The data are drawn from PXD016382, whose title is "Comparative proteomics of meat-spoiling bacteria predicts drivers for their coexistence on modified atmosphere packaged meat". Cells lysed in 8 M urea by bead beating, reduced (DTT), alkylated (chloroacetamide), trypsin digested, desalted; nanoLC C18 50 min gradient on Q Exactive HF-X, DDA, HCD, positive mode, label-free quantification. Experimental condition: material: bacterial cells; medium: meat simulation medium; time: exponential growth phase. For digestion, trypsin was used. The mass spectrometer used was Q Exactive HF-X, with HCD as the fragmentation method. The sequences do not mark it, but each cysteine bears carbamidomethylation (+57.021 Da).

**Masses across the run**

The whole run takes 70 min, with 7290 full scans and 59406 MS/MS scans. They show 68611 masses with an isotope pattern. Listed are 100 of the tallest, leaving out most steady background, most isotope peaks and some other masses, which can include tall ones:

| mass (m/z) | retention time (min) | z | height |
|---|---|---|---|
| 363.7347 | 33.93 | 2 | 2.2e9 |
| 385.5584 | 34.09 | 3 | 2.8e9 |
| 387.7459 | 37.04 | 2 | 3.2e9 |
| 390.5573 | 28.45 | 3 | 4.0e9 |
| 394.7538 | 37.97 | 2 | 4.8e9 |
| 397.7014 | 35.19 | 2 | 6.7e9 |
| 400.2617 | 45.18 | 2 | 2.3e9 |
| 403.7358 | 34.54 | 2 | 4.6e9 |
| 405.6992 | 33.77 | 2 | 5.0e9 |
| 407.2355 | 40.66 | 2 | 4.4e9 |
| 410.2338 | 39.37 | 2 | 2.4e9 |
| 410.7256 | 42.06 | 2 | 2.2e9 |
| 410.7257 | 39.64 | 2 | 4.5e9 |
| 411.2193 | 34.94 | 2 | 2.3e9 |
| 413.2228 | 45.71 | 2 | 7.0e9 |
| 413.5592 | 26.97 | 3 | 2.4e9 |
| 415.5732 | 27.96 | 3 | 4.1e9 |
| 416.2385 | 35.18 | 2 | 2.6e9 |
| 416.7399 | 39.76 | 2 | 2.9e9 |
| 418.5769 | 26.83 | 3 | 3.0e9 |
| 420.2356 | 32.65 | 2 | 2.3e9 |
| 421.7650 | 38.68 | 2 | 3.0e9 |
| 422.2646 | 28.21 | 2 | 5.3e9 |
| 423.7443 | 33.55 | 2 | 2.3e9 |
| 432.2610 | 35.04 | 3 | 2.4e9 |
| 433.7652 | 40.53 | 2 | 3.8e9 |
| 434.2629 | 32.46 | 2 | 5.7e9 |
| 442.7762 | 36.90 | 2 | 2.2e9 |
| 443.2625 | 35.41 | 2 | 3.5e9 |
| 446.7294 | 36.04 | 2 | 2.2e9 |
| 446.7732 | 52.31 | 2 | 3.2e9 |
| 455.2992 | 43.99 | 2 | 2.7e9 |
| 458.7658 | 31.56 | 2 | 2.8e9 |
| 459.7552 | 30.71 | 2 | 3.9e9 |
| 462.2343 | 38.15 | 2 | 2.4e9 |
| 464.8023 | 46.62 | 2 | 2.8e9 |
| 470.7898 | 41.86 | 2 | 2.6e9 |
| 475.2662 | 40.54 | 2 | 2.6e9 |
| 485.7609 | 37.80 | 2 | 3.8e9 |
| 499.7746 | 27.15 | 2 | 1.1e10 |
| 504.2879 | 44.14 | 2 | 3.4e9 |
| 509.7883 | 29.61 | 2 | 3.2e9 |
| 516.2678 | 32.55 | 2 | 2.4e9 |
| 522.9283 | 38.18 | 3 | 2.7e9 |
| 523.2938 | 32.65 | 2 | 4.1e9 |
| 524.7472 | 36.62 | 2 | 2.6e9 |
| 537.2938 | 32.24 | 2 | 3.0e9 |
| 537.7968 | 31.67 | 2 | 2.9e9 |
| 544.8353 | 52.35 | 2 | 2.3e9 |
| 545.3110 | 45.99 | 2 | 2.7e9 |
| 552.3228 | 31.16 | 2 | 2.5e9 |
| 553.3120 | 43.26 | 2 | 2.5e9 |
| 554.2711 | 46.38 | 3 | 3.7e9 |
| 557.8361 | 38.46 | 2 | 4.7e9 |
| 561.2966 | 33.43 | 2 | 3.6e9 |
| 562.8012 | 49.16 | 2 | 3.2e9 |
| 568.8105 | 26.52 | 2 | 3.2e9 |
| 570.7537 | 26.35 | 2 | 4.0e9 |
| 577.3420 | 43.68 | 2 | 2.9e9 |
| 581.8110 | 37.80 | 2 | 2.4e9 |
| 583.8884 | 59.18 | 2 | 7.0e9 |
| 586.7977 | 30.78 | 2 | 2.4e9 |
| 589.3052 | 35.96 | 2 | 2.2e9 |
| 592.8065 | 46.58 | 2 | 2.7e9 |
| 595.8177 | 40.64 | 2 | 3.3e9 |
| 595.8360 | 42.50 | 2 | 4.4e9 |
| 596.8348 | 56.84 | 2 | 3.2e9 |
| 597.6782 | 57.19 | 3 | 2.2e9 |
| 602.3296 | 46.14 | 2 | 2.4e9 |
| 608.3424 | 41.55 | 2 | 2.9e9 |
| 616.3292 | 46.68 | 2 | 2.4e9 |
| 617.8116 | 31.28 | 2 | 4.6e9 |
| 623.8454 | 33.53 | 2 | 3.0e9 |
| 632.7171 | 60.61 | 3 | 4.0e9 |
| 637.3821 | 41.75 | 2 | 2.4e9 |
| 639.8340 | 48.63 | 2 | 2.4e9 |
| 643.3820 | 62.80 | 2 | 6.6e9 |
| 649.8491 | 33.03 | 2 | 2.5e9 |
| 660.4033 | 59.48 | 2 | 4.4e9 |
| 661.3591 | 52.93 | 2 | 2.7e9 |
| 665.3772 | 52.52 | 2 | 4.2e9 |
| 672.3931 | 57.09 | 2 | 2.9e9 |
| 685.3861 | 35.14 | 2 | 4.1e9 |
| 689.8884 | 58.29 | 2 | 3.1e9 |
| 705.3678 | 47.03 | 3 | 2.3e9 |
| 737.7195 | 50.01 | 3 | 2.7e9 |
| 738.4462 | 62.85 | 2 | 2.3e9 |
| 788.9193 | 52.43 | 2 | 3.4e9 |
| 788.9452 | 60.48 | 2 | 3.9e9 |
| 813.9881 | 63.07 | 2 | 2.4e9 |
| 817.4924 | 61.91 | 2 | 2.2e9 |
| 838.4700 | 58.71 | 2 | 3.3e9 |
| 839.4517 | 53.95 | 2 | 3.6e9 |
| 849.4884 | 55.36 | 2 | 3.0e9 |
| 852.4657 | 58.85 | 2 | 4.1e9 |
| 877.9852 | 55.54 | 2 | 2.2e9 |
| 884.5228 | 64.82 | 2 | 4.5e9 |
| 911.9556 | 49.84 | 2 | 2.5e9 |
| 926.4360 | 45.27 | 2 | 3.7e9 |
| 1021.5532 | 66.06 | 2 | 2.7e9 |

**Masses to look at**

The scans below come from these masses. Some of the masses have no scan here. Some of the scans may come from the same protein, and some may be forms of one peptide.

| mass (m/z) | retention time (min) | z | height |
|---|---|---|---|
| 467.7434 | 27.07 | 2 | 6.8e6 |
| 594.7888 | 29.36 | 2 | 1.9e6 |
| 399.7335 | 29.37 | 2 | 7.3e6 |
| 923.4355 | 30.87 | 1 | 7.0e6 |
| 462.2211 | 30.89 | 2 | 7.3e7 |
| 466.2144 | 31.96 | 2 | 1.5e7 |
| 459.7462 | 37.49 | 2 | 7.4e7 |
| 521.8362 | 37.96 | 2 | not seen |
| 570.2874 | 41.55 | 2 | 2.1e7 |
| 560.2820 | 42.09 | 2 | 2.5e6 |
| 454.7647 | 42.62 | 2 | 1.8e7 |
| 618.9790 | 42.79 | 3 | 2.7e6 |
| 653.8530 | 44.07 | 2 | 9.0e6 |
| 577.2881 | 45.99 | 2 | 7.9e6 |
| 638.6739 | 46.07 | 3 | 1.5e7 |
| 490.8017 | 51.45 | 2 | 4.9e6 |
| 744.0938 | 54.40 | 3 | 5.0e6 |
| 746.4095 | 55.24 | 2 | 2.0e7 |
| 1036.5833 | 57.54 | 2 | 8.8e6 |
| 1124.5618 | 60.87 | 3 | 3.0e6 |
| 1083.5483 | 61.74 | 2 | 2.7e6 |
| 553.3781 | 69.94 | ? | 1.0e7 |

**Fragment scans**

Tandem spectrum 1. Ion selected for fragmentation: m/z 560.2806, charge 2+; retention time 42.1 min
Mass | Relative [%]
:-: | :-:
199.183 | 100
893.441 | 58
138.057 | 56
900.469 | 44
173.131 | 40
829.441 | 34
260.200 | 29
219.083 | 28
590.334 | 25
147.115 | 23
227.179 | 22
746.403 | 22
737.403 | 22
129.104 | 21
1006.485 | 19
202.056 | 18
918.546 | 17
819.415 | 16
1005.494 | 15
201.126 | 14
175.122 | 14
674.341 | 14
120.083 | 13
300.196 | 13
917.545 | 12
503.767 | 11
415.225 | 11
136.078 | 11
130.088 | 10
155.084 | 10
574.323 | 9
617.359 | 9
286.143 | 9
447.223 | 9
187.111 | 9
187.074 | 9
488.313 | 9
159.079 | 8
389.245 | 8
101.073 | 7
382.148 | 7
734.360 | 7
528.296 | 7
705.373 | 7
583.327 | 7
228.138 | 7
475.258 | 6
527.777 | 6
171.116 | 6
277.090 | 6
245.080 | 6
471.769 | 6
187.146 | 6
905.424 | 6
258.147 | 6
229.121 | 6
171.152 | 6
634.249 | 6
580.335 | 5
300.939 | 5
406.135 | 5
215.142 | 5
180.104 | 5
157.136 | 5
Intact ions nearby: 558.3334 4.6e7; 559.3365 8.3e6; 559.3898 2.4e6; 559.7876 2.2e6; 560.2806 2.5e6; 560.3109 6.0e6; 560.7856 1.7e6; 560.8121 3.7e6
Interpreted peaks: F immonium = 120.083 | Y immonium = 136.078 | b2-CH4SO = 155.084 | y1 = 175.122 | b2 = 219.083 | b3 = 382.148 | p-CH4SO++ = 527.777 | y6 = 590.334 | y7 = 737.403 | y8 = 900.469
Best match: AM(+15.99)YFSASGLR isolated at M+1 (0.65)
Protein: MFS transporter (BTBSAS_10181, A0A1D2LE94), if the peptide is right

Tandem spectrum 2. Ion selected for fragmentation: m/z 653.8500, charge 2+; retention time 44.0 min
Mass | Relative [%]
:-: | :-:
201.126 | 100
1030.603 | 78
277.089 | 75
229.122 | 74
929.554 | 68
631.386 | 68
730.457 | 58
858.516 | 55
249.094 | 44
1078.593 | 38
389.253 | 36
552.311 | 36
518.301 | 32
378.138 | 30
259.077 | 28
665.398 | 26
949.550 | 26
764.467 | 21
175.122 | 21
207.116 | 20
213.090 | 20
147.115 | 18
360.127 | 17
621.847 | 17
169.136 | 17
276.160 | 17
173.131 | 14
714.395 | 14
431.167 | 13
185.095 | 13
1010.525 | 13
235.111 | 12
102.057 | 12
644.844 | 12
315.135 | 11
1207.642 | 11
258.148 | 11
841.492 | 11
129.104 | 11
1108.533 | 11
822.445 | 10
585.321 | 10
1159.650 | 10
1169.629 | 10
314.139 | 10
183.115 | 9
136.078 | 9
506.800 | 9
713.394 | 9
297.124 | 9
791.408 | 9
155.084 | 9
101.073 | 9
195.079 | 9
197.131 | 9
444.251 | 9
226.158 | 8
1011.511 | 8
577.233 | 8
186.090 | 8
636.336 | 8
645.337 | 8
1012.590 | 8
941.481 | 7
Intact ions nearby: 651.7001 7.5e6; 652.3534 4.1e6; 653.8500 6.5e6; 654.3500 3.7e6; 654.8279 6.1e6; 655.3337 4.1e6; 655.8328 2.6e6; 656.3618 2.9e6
Interpreted peaks: Q immonium = 101.073 | E immonium = 102.057 | y1 = 175.122 | b2-CH4SO = 213.090 | a2 = 249.094 | b2-H2O = 259.077 | b2 = 277.089 | b3-CH4SO = 314.139 | b3-H2O = 360.127 | b3 = 378.138 | y3 = 389.253 | b4-H2O = 431.167 | y9-H2O++ = 506.800 | y4 = 518.301 | b5 = 577.233 | p-CH4SO++ = 621.847 | y5 = 631.386 | p-H2O++ = 644.844 | p-NH3++ = 645.337 | y6 = 730.457 | y7-NH3 = 841.492 | y7 = 858.516 | y8 = 929.554 | y9-H2O = 1012.590 | y9 = 1030.603 | y10 = 1159.650
Best match: M(+15.99)ETAQVLETIR (0.99)
Protein: UPF0210 protein BTBSAS_10170 (BTBSAS_10170, A0A1D2KX52)
Probably co-isolated: VEEGQVIYIEK, charge 2, m/z 653.86; its peaks: y1 = 147.115 | b2 = 229.122 | y2 = 276.160 | y4 = 552.311 | y5 = 665.398 | y6 = 764.467 | y8 = 949.550 | y9 = 1078.593 | y10 = 1207.642

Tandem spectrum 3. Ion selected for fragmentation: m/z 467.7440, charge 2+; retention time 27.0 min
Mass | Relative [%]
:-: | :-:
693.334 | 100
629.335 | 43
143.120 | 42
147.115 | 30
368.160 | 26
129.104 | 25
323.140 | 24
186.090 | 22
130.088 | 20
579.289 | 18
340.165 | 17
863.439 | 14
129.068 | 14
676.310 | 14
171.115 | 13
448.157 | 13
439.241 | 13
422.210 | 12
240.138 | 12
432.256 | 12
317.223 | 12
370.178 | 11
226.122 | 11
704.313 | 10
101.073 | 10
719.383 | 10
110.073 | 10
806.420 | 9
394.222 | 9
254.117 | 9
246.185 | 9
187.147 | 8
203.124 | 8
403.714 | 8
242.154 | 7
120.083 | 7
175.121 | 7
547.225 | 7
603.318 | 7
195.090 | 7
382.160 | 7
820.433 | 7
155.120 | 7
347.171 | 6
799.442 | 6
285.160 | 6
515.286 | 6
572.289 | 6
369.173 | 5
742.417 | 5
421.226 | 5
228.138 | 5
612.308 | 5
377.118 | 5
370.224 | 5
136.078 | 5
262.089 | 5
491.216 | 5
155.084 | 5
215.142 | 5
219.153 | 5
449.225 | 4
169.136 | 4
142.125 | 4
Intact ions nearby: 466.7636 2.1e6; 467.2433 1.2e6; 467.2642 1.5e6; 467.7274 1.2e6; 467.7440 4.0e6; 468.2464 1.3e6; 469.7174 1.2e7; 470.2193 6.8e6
Interpreted peaks: a2 = 101.073 | b2 = 129.068 | y1-H2O = 129.104 | y1-NH3 = 130.088 | y1 = 147.115 | b3 = 242.154 | y2 = 246.185 | GIN internal = 285.160 | y3 = 317.223 | y6++ = 347.171 | NM(+15.99)D internal = 377.118 | y7++ = 403.714 | y4 = 432.256 | NM(+15.99)DA internal = 448.157 | y5-CH4SO = 515.286 | y5 = 579.289 | y6-CH4SO = 629.335 | y6-NH3 = 676.310 | y6 = 693.334 | y7-CH4SO = 742.417 | y8-CH4SO = 799.442 | y7 = 806.420 | y8 = 863.439
Best match: AGINM(+15.99)DAVK (0.99)
Protein: UPF0210 protein BTBSAS_10170 (BTBSAS_10170, A0A1D2KX52)

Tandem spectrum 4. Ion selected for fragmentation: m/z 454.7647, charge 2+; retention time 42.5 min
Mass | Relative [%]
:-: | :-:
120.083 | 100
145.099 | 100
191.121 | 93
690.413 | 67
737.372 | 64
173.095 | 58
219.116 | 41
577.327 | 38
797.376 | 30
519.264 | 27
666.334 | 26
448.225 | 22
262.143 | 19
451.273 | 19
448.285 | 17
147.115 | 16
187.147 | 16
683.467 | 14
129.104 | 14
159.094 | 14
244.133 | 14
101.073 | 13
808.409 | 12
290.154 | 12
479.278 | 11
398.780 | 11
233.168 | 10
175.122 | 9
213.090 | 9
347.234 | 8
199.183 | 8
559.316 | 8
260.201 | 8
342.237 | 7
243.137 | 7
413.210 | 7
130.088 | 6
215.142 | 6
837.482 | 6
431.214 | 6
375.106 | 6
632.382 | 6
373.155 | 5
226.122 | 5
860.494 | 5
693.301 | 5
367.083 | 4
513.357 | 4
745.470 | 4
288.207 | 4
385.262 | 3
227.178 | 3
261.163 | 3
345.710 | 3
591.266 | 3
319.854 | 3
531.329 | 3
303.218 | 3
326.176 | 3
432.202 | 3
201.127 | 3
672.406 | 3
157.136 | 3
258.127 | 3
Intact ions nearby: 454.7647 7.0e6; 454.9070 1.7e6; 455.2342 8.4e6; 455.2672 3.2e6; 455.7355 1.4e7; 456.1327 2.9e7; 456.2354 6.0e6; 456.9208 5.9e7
Interpreted peaks: F immonium = 120.083 | y1-H2O = 129.104 | y1-NH3 = 130.088 | y1 = 147.115 | a2 = 191.121 | b2 = 219.116 | y2 = 260.201 | y6++ = 345.710 | y3 = 347.234 | y4 = 448.285 | y5-H2O = 559.316 | y5 = 577.327 | y6-H2O = 672.406 | y6 = 690.413 | y7 = 837.482
Best match: AFIETSLK (0.99)
Protein: Ribonuclease Z (rnz, A0A1D2LRT5)
Probably co-isolated: EEFPDLTVEKR, charge 3, m/z 454.91; its peaks: y1 = 175.122 | y2 = 303.218 | y4 = 531.329 | y5 = 632.382 | y6 = 745.470 | y7 = 860.494

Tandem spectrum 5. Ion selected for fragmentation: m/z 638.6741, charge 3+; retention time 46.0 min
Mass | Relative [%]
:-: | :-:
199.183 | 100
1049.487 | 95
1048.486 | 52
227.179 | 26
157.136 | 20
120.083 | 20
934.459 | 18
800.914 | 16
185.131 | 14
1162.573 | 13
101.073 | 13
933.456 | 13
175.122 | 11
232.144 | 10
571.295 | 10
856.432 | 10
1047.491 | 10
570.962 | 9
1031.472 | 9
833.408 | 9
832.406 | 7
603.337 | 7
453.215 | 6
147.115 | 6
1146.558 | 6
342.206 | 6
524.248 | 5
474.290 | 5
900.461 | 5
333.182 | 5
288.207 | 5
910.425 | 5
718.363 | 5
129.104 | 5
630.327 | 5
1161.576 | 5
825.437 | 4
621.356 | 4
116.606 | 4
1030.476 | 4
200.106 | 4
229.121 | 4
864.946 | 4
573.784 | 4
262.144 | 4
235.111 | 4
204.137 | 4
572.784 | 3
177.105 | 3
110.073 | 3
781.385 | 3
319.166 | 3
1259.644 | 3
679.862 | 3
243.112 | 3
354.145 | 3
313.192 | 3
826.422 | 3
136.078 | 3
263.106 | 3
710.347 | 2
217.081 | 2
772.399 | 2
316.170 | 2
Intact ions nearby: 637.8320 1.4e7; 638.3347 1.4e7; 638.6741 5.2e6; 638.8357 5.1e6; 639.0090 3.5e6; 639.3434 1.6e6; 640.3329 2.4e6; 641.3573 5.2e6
Interpreted peaks: Q immonium = 101.073 | H immonium = 110.073 | F immonium = 120.083 | y1-H2O = 129.104 | y1 = 147.115 | a2 = 157.136 | b2 = 185.131 | GAN internal = 243.112 | y2 = 262.144 | b3 = 313.192 | y3 = 333.182 | y9++ = 524.248 | y10++ = 573.784 | y11++ = 630.327 | y12++ = 679.862 | y6 = 710.347 | y14++ = 772.399 | y7 = 781.385 | y15++ = 800.914 | y16-NH3++ = 856.432 | y16++ = 864.946 | y17++ = 900.461 | y8 = 910.425 | y9 = 1047.491 | y9 isotope = 1048.486 | y10 = 1146.558 | y11 = 1259.644
Best match: LAQGANVLVHEATFEADK isolated at M+1 (0.99)
Protein: Ribonuclease Z (rnz, A0A1D2LRT5)

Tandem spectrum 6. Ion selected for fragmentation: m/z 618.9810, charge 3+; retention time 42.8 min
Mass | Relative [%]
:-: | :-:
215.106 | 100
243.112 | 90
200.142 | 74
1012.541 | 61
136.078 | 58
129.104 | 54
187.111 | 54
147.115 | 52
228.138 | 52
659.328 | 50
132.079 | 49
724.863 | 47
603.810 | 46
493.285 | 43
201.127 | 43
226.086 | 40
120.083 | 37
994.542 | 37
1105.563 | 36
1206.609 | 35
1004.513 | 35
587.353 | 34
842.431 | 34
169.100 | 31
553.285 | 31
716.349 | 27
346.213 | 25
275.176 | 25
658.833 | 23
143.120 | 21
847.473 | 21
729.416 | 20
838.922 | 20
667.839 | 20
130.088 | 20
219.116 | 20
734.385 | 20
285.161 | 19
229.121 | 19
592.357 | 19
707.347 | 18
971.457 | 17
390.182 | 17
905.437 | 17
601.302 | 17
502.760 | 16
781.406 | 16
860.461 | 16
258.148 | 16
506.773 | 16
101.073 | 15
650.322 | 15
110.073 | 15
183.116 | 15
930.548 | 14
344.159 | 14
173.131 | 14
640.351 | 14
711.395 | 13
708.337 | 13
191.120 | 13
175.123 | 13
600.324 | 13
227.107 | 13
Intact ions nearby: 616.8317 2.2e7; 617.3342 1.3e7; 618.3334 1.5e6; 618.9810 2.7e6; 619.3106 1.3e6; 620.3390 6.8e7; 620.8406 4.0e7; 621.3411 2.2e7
Interpreted peaks: -
Best match: not identified

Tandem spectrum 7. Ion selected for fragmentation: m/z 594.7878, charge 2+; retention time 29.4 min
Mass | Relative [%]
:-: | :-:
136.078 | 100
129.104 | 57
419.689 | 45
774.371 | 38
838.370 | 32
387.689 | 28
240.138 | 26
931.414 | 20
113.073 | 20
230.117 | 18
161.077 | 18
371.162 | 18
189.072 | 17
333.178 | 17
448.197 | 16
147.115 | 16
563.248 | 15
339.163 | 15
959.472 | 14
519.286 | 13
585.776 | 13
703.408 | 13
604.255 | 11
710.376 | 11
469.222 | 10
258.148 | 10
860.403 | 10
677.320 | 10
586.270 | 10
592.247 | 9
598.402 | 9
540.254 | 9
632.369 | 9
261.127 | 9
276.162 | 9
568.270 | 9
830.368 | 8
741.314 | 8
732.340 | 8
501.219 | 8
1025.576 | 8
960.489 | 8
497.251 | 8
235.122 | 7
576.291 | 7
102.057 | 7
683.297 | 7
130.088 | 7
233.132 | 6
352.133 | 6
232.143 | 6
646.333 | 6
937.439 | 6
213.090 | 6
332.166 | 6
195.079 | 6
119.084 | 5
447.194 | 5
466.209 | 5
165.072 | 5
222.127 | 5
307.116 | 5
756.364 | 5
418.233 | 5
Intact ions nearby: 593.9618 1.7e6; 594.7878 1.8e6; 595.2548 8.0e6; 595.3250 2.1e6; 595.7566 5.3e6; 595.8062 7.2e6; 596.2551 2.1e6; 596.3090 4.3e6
Interpreted peaks: a1 = 102.057 | y1-H2O = 129.104 | y1-NH3 = 130.088 | Y immonium = 136.078 | y1 = 147.115 | b2-H2O = 240.138 | b2 = 258.148 | y2 = 276.162 | b7-H2O++ = 448.197 | y7++ = 466.209 | y4 = 568.270 | p-H2O++ = 585.776 | p-NH3++ = 586.270 | y5 = 683.297 | y6 = 830.368 | y7 = 931.414
Best match: EKTFDYEEK (0.90)
Protein: Membrane protein FxsA (BTBSAS_10202, A0A1D2JZX8)

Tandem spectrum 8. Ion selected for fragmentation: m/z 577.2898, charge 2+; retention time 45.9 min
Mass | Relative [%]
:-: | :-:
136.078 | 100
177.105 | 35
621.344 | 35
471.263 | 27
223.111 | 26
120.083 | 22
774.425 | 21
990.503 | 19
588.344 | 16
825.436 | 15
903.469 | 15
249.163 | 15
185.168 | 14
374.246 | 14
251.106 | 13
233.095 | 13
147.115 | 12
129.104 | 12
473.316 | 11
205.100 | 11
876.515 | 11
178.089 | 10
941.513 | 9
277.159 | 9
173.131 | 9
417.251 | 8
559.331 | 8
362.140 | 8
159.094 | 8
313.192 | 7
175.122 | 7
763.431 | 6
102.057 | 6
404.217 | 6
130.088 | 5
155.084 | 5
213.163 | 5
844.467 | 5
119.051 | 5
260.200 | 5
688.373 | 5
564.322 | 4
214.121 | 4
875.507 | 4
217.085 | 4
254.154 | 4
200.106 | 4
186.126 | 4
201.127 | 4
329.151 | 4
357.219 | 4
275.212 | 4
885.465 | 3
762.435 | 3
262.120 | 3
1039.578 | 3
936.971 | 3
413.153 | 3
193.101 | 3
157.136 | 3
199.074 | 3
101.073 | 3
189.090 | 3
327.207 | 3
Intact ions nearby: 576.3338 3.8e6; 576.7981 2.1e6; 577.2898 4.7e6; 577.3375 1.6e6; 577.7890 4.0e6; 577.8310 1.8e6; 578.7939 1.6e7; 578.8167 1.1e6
Interpreted peaks: E immonium = 102.057 | y1-H2O = 129.104 | y1-NH3 = 130.088 | Y immonium = 136.078 | y1 = 147.115 | W immonium = 159.094 | VN-CO internal = 186.126 | SE-CO internal = 189.090 | SE-H2O internal = 199.074 | VN internal = 214.121 | SE internal = 217.085 | a2 = 223.111 | b2-H2O = 233.095 | b2 = 251.106 | y2 = 260.200 | VNL internal = 327.207 | DVN internal = 329.151 | y3-NH3 = 357.219 | b3-H2O = 362.140 | y3 = 374.246 | y4 = 473.316 | y5 = 588.344 | y6 = 774.425 | y7-H2O = 885.465 | y7 = 903.469 | y8 = 990.503
Best match: YSEWDVNLK (0.99)
Protein: MFS transporter (BTBSAS_10181, A0A1D2LE94)
Probably co-isolated: VLPGVEALNNK, charge 2, m/z 577.34; its peaks: b2 = 213.163 | y5 = 559.331 | y6 = 688.373 | y8 = 844.467 | y9 = 941.513

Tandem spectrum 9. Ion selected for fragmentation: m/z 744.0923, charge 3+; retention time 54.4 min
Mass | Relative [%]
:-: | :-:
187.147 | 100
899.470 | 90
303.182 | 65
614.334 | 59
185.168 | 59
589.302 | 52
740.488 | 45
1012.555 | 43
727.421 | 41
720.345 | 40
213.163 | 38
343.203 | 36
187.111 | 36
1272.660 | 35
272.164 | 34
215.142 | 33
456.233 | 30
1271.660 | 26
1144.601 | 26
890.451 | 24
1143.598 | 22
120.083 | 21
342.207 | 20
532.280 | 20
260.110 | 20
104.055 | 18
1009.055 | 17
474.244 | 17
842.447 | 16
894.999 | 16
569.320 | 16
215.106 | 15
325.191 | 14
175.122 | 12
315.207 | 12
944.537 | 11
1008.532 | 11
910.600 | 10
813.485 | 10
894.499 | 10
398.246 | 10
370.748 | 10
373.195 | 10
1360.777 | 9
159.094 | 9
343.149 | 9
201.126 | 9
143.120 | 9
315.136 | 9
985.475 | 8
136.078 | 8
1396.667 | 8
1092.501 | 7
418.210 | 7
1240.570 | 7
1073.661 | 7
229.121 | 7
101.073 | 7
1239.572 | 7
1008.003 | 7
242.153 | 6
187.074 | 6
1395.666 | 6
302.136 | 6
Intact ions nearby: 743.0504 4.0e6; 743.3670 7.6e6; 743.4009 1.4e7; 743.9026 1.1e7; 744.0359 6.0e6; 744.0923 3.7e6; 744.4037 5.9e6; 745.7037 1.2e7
Interpreted peaks: Q immonium = 101.073 | Y immonium = 136.078 | y1 = 175.122 | a2 = 185.168 | b2 = 213.163 | b3 = 342.207 | y6++ = 370.748 | y6 = 740.488 | y16++ = 894.499 | y16++ isotope = 894.999 | y8 = 910.600 | y9 = 1073.661 | y12 = 1360.777
Best match: LVEVGEQISAEYGIPIINKR isolated at M+2 (0.70); or LVEVGEQ(+0.98)ISAEYGIPIINKR isolated at M+1 (0.20)
Protein: UPF0210 protein BTBSAS_10170 (BTBSAS_10170, A0A1D2KX52)

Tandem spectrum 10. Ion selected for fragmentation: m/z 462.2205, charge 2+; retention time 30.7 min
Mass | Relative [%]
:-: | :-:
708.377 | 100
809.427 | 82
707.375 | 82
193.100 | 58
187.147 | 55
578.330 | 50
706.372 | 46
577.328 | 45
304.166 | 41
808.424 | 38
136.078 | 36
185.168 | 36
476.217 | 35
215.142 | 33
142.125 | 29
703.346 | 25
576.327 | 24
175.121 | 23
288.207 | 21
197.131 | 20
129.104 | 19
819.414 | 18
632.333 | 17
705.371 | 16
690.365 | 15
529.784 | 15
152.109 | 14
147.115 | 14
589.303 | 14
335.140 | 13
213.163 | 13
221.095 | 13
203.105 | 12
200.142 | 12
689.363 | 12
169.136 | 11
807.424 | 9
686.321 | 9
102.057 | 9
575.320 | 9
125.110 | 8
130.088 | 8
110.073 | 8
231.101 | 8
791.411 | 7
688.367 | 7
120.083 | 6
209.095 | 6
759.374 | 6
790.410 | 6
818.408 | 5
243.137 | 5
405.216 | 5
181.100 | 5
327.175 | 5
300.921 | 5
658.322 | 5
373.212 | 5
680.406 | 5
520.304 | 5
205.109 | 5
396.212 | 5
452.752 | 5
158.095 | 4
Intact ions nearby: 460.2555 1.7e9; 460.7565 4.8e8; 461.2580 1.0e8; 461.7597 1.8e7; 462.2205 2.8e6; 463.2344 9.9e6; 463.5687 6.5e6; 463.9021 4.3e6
Interpreted peaks: E immonium = 102.057 | Y immonium = 136.078 | y1-NH3 = 158.095 | y1 = 175.121 | a2 = 193.100 | b2 = 221.095 | y2 = 304.166 | b3 = 335.140 | y4 = 476.217 | y5 = 589.303 | y6-NH3 = 686.321 | y6 = 703.346
Best match: GYNIGDER (0.99)
Protein: UPF0210 protein BTBSAS_10170 (BTBSAS_10170, A0A1D2KX52)

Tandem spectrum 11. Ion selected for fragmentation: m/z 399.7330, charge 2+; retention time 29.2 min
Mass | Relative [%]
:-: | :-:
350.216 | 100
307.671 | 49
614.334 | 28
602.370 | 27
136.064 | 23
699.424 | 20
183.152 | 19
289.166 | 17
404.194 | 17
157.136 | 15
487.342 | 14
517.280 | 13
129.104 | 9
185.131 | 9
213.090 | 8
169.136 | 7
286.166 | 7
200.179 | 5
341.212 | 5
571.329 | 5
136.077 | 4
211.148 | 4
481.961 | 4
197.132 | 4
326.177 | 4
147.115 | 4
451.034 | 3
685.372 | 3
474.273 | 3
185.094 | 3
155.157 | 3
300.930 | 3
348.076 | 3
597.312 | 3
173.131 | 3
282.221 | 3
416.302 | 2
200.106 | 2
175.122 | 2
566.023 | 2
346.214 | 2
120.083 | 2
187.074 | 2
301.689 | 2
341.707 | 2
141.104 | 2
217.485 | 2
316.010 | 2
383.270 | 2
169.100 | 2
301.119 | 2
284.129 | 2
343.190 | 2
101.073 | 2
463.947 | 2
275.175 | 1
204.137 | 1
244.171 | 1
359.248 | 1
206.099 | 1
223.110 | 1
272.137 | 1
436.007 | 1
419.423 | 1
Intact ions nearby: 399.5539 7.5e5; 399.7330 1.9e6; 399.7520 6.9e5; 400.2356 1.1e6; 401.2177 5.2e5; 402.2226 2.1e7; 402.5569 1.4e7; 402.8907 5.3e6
Interpreted peaks: a2 = 157.136 | y1 = 175.122 | b2 = 185.131 | y2-NH3 = 272.137 | y2 = 289.166 | y5++ = 307.671 | PID internal = 326.177 | y6++ = 343.190 | y3 = 404.194 | y4 = 517.280 | y5-NH3 = 597.312 | y5 = 614.334 | y6 = 685.372
Best match: IAPIDNR (0.99)
Protein: MFS transporter (BTBSAS_10181, A0A1D2LE94)

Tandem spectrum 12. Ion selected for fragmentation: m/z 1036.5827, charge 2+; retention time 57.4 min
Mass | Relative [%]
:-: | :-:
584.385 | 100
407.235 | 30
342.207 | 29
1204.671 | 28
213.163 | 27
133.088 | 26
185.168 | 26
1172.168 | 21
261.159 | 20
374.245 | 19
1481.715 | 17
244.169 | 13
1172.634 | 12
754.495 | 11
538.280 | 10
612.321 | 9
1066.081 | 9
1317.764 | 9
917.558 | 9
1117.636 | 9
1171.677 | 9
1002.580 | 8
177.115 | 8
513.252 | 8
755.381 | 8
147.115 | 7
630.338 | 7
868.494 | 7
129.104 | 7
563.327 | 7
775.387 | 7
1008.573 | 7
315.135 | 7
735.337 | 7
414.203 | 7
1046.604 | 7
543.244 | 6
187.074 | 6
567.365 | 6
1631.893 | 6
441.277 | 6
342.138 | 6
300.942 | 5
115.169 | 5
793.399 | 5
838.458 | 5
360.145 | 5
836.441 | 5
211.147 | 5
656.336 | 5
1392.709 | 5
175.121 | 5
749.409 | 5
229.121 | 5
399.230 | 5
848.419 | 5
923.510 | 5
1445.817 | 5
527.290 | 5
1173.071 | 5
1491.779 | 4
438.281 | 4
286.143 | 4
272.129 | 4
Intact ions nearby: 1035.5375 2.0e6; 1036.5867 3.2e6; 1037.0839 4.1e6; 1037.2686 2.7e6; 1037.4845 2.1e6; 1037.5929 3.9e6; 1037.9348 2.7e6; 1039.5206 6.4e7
Interpreted peaks: y1-H2O = 129.104 | y1 = 147.115 | a2 = 185.168 | GE internal = 187.074 | IP internal = 211.147 | b2 = 213.163 | VE internal = 229.121 | y2 = 261.159 | EVG internal = 286.143 | GEQ internal = 315.135 | b3 = 342.207 | y3 = 374.245 | VGEQ internal = 414.203 | b4 = 441.277 | y5 = 584.385 | y7 = 754.495 | b8 = 868.494 | y8 = 917.558 | y9 = 1046.604 | y10 = 1117.636 | y11 = 1204.671 | y12 = 1317.764 | y13 = 1445.817 | y15 = 1631.893
Best match: LVEVGEQISAEYGIPIINK (0.99)
Protein: UPF0210 protein BTBSAS_10170 (BTBSAS_10170, A0A1D2KX52)

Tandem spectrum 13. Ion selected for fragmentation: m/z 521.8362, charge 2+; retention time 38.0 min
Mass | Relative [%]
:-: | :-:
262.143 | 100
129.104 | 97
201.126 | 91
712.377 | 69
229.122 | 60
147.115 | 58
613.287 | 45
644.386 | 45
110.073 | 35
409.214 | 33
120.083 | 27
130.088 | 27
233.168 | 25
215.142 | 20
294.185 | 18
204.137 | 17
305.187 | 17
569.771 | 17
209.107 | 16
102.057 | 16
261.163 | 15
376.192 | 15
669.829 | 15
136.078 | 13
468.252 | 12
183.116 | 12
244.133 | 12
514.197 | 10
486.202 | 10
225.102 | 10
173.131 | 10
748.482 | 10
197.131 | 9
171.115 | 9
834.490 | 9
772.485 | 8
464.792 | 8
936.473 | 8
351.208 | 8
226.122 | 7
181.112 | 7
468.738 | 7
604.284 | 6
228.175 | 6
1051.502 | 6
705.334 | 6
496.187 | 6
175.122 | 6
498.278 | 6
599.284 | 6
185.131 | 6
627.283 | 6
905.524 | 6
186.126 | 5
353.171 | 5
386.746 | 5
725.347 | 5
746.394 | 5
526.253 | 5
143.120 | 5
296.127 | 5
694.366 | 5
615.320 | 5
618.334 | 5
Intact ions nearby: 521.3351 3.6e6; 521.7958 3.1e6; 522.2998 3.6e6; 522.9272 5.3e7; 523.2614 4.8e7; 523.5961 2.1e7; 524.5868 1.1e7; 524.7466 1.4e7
Interpreted peaks: F immonium = 120.083 | y1-H2O = 129.104 | y1-NH3 = 130.088 | a2 = 143.120 | y1 = 147.115 | b2 = 171.115 | y2 = 294.185 | y7++ = 386.746 | y9++ = 464.792 | y6 = 644.386 | b8 = 748.482 | y7 = 772.485
Best match: LGVKPGPVFK isolated at M+1 (0.99)
Protein: Ribonuclease Z (rnz, A0A1D2LRT5)

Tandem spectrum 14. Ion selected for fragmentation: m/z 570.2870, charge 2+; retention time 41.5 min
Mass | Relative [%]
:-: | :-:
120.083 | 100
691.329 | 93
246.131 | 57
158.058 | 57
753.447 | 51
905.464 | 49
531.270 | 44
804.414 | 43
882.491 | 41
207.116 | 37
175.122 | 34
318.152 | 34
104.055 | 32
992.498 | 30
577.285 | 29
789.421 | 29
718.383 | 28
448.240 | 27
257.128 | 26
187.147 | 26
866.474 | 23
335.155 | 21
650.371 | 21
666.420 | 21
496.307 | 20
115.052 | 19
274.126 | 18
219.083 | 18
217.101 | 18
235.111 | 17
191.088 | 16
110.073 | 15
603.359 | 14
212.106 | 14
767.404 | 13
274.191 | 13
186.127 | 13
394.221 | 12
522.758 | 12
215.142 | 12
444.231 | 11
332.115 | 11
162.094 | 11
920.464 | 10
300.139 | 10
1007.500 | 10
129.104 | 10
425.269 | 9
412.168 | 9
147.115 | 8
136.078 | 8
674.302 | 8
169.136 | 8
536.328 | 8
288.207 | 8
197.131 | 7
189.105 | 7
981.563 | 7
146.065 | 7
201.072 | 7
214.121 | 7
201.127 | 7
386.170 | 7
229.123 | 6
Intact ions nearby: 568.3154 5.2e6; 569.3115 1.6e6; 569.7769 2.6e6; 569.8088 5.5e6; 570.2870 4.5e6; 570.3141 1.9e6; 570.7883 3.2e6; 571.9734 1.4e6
Interpreted peaks: F immonium = 120.083 | y1 = 175.122 | a2 = 207.116 | b2-H2O = 217.101 | b2 = 235.111 | b3-H2O = 318.152 | y2 = 335.155 | y7-H2O++ = 444.231 | y3 = 448.240 | y4 = 577.285 | y5-NH3 = 674.302 | y5 = 691.329 | y6 = 804.414 | y7 = 905.464 | y8 = 992.498
Best match: FSTLNEICR (0.99)
Protein: Transcriptional regulator (yozG, A0A1D2LGH6)

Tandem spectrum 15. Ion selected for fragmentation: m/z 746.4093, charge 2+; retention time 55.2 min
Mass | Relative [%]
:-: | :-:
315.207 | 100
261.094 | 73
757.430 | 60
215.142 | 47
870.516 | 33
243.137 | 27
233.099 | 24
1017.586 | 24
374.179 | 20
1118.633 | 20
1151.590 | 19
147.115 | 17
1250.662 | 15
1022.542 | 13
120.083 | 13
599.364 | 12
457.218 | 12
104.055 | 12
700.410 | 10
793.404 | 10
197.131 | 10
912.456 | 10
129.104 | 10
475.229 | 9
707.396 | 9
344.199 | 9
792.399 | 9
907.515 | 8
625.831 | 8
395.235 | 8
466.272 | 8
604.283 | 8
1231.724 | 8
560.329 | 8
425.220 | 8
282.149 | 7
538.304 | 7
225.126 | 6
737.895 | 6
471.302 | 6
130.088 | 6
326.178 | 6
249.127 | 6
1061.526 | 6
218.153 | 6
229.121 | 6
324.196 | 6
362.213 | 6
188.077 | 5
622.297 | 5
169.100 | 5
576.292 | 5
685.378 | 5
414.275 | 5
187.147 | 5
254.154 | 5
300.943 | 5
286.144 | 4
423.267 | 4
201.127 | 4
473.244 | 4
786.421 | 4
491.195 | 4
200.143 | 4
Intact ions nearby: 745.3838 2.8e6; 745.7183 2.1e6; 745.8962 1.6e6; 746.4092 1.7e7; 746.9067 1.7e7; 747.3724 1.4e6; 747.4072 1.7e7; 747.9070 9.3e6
Interpreted peaks: M immonium = 104.055 | F immonium = 120.083 | y1-H2O = 129.104 | y1-NH3 = 130.088 | y1 = 147.115 | PA internal = 169.100 | LT-CO internal = 187.147 | VP internal = 197.131 | y2-H2O = 200.143 | y2-NH3 = 201.127 | LT internal = 215.142 | y2 = 218.153 | EL-H2O internal = 225.126 | a2 = 233.099 | EL internal = 243.137 | TF internal = 249.127 | GVP internal = 254.154 | b2 = 261.094 | y3 = 315.207 | LTF-H2O internal = 344.199 | LTF internal = 362.213 | b3 = 374.179 | y4 = 414.275 | b4-H2O = 457.218 | y5 = 471.302 | b4 = 475.229 | y7 = 599.364 | b5-H2O = 604.283 | b5 = 622.297 | y8 = 700.410 | p-NH3++ = 737.895 | y9 = 757.430 | b7 = 792.399 | y10 = 870.516 | y11 = 1017.586 | y12 = 1118.633 | y13 = 1231.724
Best match: MELTFLGTGAGVPAK (0.99)
Protein: Ribonuclease Z (rnz, A0A1D2LRT5)

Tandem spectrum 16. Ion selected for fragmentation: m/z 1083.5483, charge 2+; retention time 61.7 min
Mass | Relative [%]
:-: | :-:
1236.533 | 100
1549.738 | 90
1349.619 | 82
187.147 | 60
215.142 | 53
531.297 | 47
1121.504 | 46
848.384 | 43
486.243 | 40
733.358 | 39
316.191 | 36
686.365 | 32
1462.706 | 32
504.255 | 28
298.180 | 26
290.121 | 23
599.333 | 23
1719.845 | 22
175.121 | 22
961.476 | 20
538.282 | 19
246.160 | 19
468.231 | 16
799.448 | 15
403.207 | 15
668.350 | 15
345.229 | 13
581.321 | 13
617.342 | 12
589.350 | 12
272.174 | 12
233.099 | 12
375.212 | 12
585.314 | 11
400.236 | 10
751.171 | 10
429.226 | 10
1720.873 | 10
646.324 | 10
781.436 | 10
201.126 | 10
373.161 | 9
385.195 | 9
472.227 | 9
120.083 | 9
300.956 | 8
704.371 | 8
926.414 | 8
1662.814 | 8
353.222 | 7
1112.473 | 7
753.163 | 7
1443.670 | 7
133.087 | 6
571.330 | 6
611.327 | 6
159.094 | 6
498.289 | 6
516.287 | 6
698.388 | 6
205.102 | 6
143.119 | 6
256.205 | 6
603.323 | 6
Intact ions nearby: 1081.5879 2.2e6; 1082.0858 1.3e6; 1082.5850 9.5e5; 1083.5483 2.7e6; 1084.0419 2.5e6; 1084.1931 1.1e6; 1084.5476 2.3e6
Interpreted peaks: y1 = 175.121 | a2 = 187.147 | IS internal = 201.126 | TM-CO internal = 205.102 | b2 = 215.142 | TM internal = 233.099 | y2 = 246.160 | TMG internal = 290.121 | b3-H2O = 298.180 | b3 = 316.191 | y3 = 345.229 | ITMG internal = 403.207 | b4-H2O = 429.226 | b5-H2O = 486.243 | b5 = 504.255 | y5 = 531.297 | a6 = 589.350 | b6-H2O = 599.333 | b6 = 617.342 | y6 = 646.324 | b7-H2O = 686.365 | b7 = 704.371 | y7 = 733.358 | b8-H2O = 799.448 | y8 = 848.384 | y9 = 961.476 | y10 = 1121.504 | y11 = 1236.533 | y12 = 1349.619 | y13 = 1462.706 | y14 = 1549.738 | y15 = 1662.814 | y16 = 1719.845
Best match: TITMGISLLDCIDSDGEVAR (0.90)
Protein: UPF0210 protein BTBSAS_10170 (BTBSAS_10170, A0A1D2KX52)

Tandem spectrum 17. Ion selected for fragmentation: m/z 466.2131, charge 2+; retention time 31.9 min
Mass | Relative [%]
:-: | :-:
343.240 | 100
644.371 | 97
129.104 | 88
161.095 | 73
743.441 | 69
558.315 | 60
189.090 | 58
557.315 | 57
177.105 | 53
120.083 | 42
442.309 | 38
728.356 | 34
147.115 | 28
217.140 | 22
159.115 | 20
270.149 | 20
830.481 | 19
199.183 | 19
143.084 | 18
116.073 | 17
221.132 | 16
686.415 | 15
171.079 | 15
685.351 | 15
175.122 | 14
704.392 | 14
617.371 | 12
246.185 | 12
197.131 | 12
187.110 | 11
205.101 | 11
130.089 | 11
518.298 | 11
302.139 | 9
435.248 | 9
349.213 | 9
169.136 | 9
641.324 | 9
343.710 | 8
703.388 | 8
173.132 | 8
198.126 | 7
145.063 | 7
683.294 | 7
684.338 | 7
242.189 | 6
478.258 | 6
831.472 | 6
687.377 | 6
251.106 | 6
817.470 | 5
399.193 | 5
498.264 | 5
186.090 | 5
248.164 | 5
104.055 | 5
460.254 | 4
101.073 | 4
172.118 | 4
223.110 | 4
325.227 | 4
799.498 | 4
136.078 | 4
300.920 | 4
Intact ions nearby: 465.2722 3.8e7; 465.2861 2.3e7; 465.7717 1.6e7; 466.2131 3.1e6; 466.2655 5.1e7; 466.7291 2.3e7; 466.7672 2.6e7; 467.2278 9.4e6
Interpreted peaks: F immonium = 120.083 | y1-NH3 = 130.089 | Y immonium = 136.078 | y1 = 147.115 | a2 = 221.132 | y5 = 683.294
Best match: TFDYEEK (0.75)
Protein: Membrane protein FxsA (BTBSAS_10202, A0A1D2JZX8), if the peptide is right

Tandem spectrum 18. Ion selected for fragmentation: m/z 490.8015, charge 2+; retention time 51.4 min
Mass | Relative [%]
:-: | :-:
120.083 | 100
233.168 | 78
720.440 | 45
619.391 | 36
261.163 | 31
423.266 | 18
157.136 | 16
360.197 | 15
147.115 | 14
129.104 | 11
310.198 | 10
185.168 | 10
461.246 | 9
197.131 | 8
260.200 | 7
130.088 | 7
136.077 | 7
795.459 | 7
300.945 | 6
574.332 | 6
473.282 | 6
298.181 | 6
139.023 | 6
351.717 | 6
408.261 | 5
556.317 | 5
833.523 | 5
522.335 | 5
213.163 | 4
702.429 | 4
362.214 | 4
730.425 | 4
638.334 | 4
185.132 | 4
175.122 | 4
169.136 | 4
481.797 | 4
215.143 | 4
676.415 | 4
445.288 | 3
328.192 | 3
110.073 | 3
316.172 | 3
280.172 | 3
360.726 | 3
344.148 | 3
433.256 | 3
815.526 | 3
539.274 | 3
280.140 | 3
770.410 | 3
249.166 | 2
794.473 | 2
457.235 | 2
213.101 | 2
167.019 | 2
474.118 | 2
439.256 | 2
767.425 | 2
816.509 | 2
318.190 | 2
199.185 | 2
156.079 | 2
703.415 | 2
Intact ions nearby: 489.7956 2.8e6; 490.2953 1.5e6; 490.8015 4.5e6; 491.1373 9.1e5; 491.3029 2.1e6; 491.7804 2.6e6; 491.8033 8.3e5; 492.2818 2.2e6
Interpreted peaks: F immonium = 120.083 | y1-H2O = 129.104 | y1-NH3 = 130.088 | Y immonium = 136.077 | y1 = 147.115 | PV-CO internal = 169.136 | PV internal = 197.131 | LT internal = 215.143 | a2 = 233.168 | y2 = 260.200 | b2 = 261.163 | TPV internal = 298.181 | y5++ = 310.198 | y6-H2O++ = 351.717 | PVY internal = 360.197 | y6++ = 360.726 | b3 = 362.214 | y7-H2O++ = 408.261 | y3 = 423.266 | TPVY internal = 461.246 | PVYL internal = 473.282 | p-H2O++ = 481.797 | y4 = 522.335 | y5 = 619.391 | y6-H2O = 702.429 | y6-NH3 = 703.415 | y6 = 720.440 | y7 = 833.523
Best match: FLTPVYLK (0.99)
Protein: Spermidine/putrescine ABC transporter permease (potB, A0A1D2LC43)

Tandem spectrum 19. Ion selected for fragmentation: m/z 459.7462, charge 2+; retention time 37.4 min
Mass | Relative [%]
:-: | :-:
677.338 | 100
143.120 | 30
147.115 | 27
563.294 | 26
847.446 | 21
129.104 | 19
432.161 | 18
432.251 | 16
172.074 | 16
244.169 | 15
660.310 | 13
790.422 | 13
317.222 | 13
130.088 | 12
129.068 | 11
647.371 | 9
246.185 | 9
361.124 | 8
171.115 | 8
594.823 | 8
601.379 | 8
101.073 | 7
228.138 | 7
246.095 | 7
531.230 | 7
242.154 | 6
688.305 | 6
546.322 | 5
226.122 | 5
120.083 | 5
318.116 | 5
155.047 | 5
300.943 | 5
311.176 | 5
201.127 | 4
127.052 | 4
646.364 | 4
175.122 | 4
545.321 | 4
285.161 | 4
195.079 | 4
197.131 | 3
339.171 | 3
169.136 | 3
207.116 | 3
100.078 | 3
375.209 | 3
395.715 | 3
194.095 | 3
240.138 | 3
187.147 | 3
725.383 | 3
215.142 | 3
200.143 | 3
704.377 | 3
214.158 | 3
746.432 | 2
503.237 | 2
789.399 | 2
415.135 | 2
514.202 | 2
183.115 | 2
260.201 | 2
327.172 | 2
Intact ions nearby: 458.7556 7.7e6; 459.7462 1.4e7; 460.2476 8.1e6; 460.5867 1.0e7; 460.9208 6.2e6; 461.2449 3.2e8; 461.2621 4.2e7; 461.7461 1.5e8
Relative to scan 3, this peptide measures about 16.00 Da lighter. The peaks in common include that scan's b2, b3, y1, y2, y3 and y4. Shifted by that mass, divided by the ion's charge: scan 3's y5 to 563.294, y6 to 677.338, y6++ to 339.171, y7 to 790.422, y7++ to 395.715.
Interpreted peaks: a2 = 101.073 | b2 = 129.068 | y1-H2O = 129.104 | y1-NH3 = 130.088 | GI-CO internal = 143.120 | y1 = 147.115 | GI internal = 171.115 | IN-CO internal = 200.143 | a3 = 214.158 | IN internal = 228.138 | b3 = 242.154 | NM internal = 246.095 | y2 = 246.185 | GIN internal = 285.161 | y3 = 317.222 | MDA internal = 318.116 | y6++ = 339.171 | NMD internal = 361.124 | y7++ = 395.715 | NMDA internal = 432.161 | y4 = 432.251 | y5 = 563.294 | y6-NH3 = 660.310 | y6 = 677.338 | y7 = 790.422 | y8 = 847.446
Best match: AGINMDAVK (0.99)
Protein: UPF0210 protein BTBSAS_10170 (BTBSAS_10170, A0A1D2KX52)

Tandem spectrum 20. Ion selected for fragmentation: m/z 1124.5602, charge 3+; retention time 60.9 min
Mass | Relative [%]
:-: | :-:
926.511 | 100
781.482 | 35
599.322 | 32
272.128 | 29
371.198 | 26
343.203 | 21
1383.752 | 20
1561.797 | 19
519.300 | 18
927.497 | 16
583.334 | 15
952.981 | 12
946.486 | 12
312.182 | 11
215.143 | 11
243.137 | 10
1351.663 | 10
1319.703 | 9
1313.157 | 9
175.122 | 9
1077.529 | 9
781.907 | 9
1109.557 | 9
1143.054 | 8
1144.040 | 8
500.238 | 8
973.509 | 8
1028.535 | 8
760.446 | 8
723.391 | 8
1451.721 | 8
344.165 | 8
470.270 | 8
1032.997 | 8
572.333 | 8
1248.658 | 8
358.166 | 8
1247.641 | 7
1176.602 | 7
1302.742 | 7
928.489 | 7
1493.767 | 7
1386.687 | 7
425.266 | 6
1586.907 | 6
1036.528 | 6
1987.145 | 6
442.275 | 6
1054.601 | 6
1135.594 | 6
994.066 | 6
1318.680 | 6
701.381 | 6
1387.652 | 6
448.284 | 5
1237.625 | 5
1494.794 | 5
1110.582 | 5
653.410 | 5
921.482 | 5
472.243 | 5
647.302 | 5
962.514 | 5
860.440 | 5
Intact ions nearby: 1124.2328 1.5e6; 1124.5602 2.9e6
Interpreted peaks: y1 = 175.122 | b3 = 272.128 | y2 = 312.182 | a4 = 343.203 | b4 = 371.198 | y3 = 425.266 | a5 = 442.275 | b5 = 470.270 | y4 = 572.333 | b6 = 599.322 | y5 = 701.381 | b9 = 860.440 | y8-H2O = 928.489 | y8 = 946.486 | y16++ = 952.981 | b10 = 973.509 | y17++ = 1032.997 | y9 = 1109.557 | y19++ = 1143.054 | y10 = 1237.625 | y23++ = 1313.157 | y11 = 1351.663 | y24++ = 1386.687 | y13 = 1561.797
Best match: VGDVVEFGGLLGYCPVM(+15.99)PINQYSSAEFIHR isolated at M+1 (0.98)
Protein: UPF0210 protein BTBSAS_10170 (BTBSAS_10170, A0A1D2KX52)

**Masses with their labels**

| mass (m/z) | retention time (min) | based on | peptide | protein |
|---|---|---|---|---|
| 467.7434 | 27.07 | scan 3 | AGINM(+15.99)DAVK | UPF0210 protein BTBSAS_10170 (A0A1D2KX52) |
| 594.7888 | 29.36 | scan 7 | EKTFDYEEK | Membrane protein FxsA (A0A1D2JZX8) |
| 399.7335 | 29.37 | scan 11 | IAPIDNR | MFS transporter (A0A1D2LE94) |
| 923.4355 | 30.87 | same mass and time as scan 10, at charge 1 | GYNIGDER | UPF0210 protein BTBSAS_10170 (A0A1D2KX52) |
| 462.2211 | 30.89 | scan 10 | GYNIGDER | UPF0210 protein BTBSAS_10170 (A0A1D2KX52) |
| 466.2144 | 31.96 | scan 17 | TFDYEEK (uncertain) | Membrane protein FxsA (A0A1D2JZX8), if the peptide is right |
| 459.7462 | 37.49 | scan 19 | AGINMDAVK | UPF0210 protein BTBSAS_10170 (A0A1D2KX52) |
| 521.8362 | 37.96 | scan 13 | LGVKPGPVFK isolated at M+1 | rnz |
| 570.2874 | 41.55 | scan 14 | FSTLNEICR | yozG |
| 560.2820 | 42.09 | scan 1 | AM(+15.99)YFSASGLR isolated at M+1 (uncertain) | MFS transporter (A0A1D2LE94), if the peptide is right |
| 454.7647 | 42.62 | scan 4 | AFIETSLK | rnz |
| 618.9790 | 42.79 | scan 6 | no label | - |
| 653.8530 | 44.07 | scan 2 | M(+15.99)ETAQVLETIR | UPF0210 protein BTBSAS_10170 (A0A1D2KX52) |
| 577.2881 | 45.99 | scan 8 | YSEWDVNLK | MFS transporter (A0A1D2LE94) |
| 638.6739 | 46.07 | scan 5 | LAQGANVLVHEATFEADK isolated at M+1 | rnz |
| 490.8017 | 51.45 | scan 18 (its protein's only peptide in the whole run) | FLTPVYLK | potB (rests on one peptide) |
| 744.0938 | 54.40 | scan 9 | LVEVGEQISAEYGIPIINKR isolated at M+2 (uncertain) | UPF0210 protein BTBSAS_10170 (A0A1D2KX52) |
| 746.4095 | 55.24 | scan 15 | MELTFLGTGAGVPAK | rnz |
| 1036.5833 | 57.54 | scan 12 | LVEVGEQISAEYGIPIINK | UPF0210 protein BTBSAS_10170 (A0A1D2KX52) |
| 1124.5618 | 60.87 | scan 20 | VGDVVEFGGLLGYCPVM(+15.99)PINQYSSAEFIHR isolated at M+1 | UPF0210 protein BTBSAS_10170 (A0A1D2KX52) |
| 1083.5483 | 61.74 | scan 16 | TITMGISLLDCIDSDGEVAR | UPF0210 protein BTBSAS_10170 (A0A1D2KX52) |
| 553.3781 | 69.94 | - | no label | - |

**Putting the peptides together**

- Scans 2, 3, 9, 10, 12, 16, 19 and 20: 7 peptides of UPF0210 protein BTBSAS_10170 (BTBSAS_10170, A0A1D2KX52). These scans cover residues 1-11, 22-41, 55-74, 121-128, 154-162 and 409-438 of its 451 residues.
- Scans 4, 5, 13 and 15: 4 peptides of Ribonuclease Z (rnz, A0A1D2LRT5). These scans cover residues 1-15, 98-105, 166-175 and 221-238 of its 308 residues.
- Scans 8 and 11: 2 peptides of MFS transporter (BTBSAS_10181, A0A1D2LE94). These scans cover residues 3-11 and 349-355 of its 417 residues. Scan 1 may belong here too.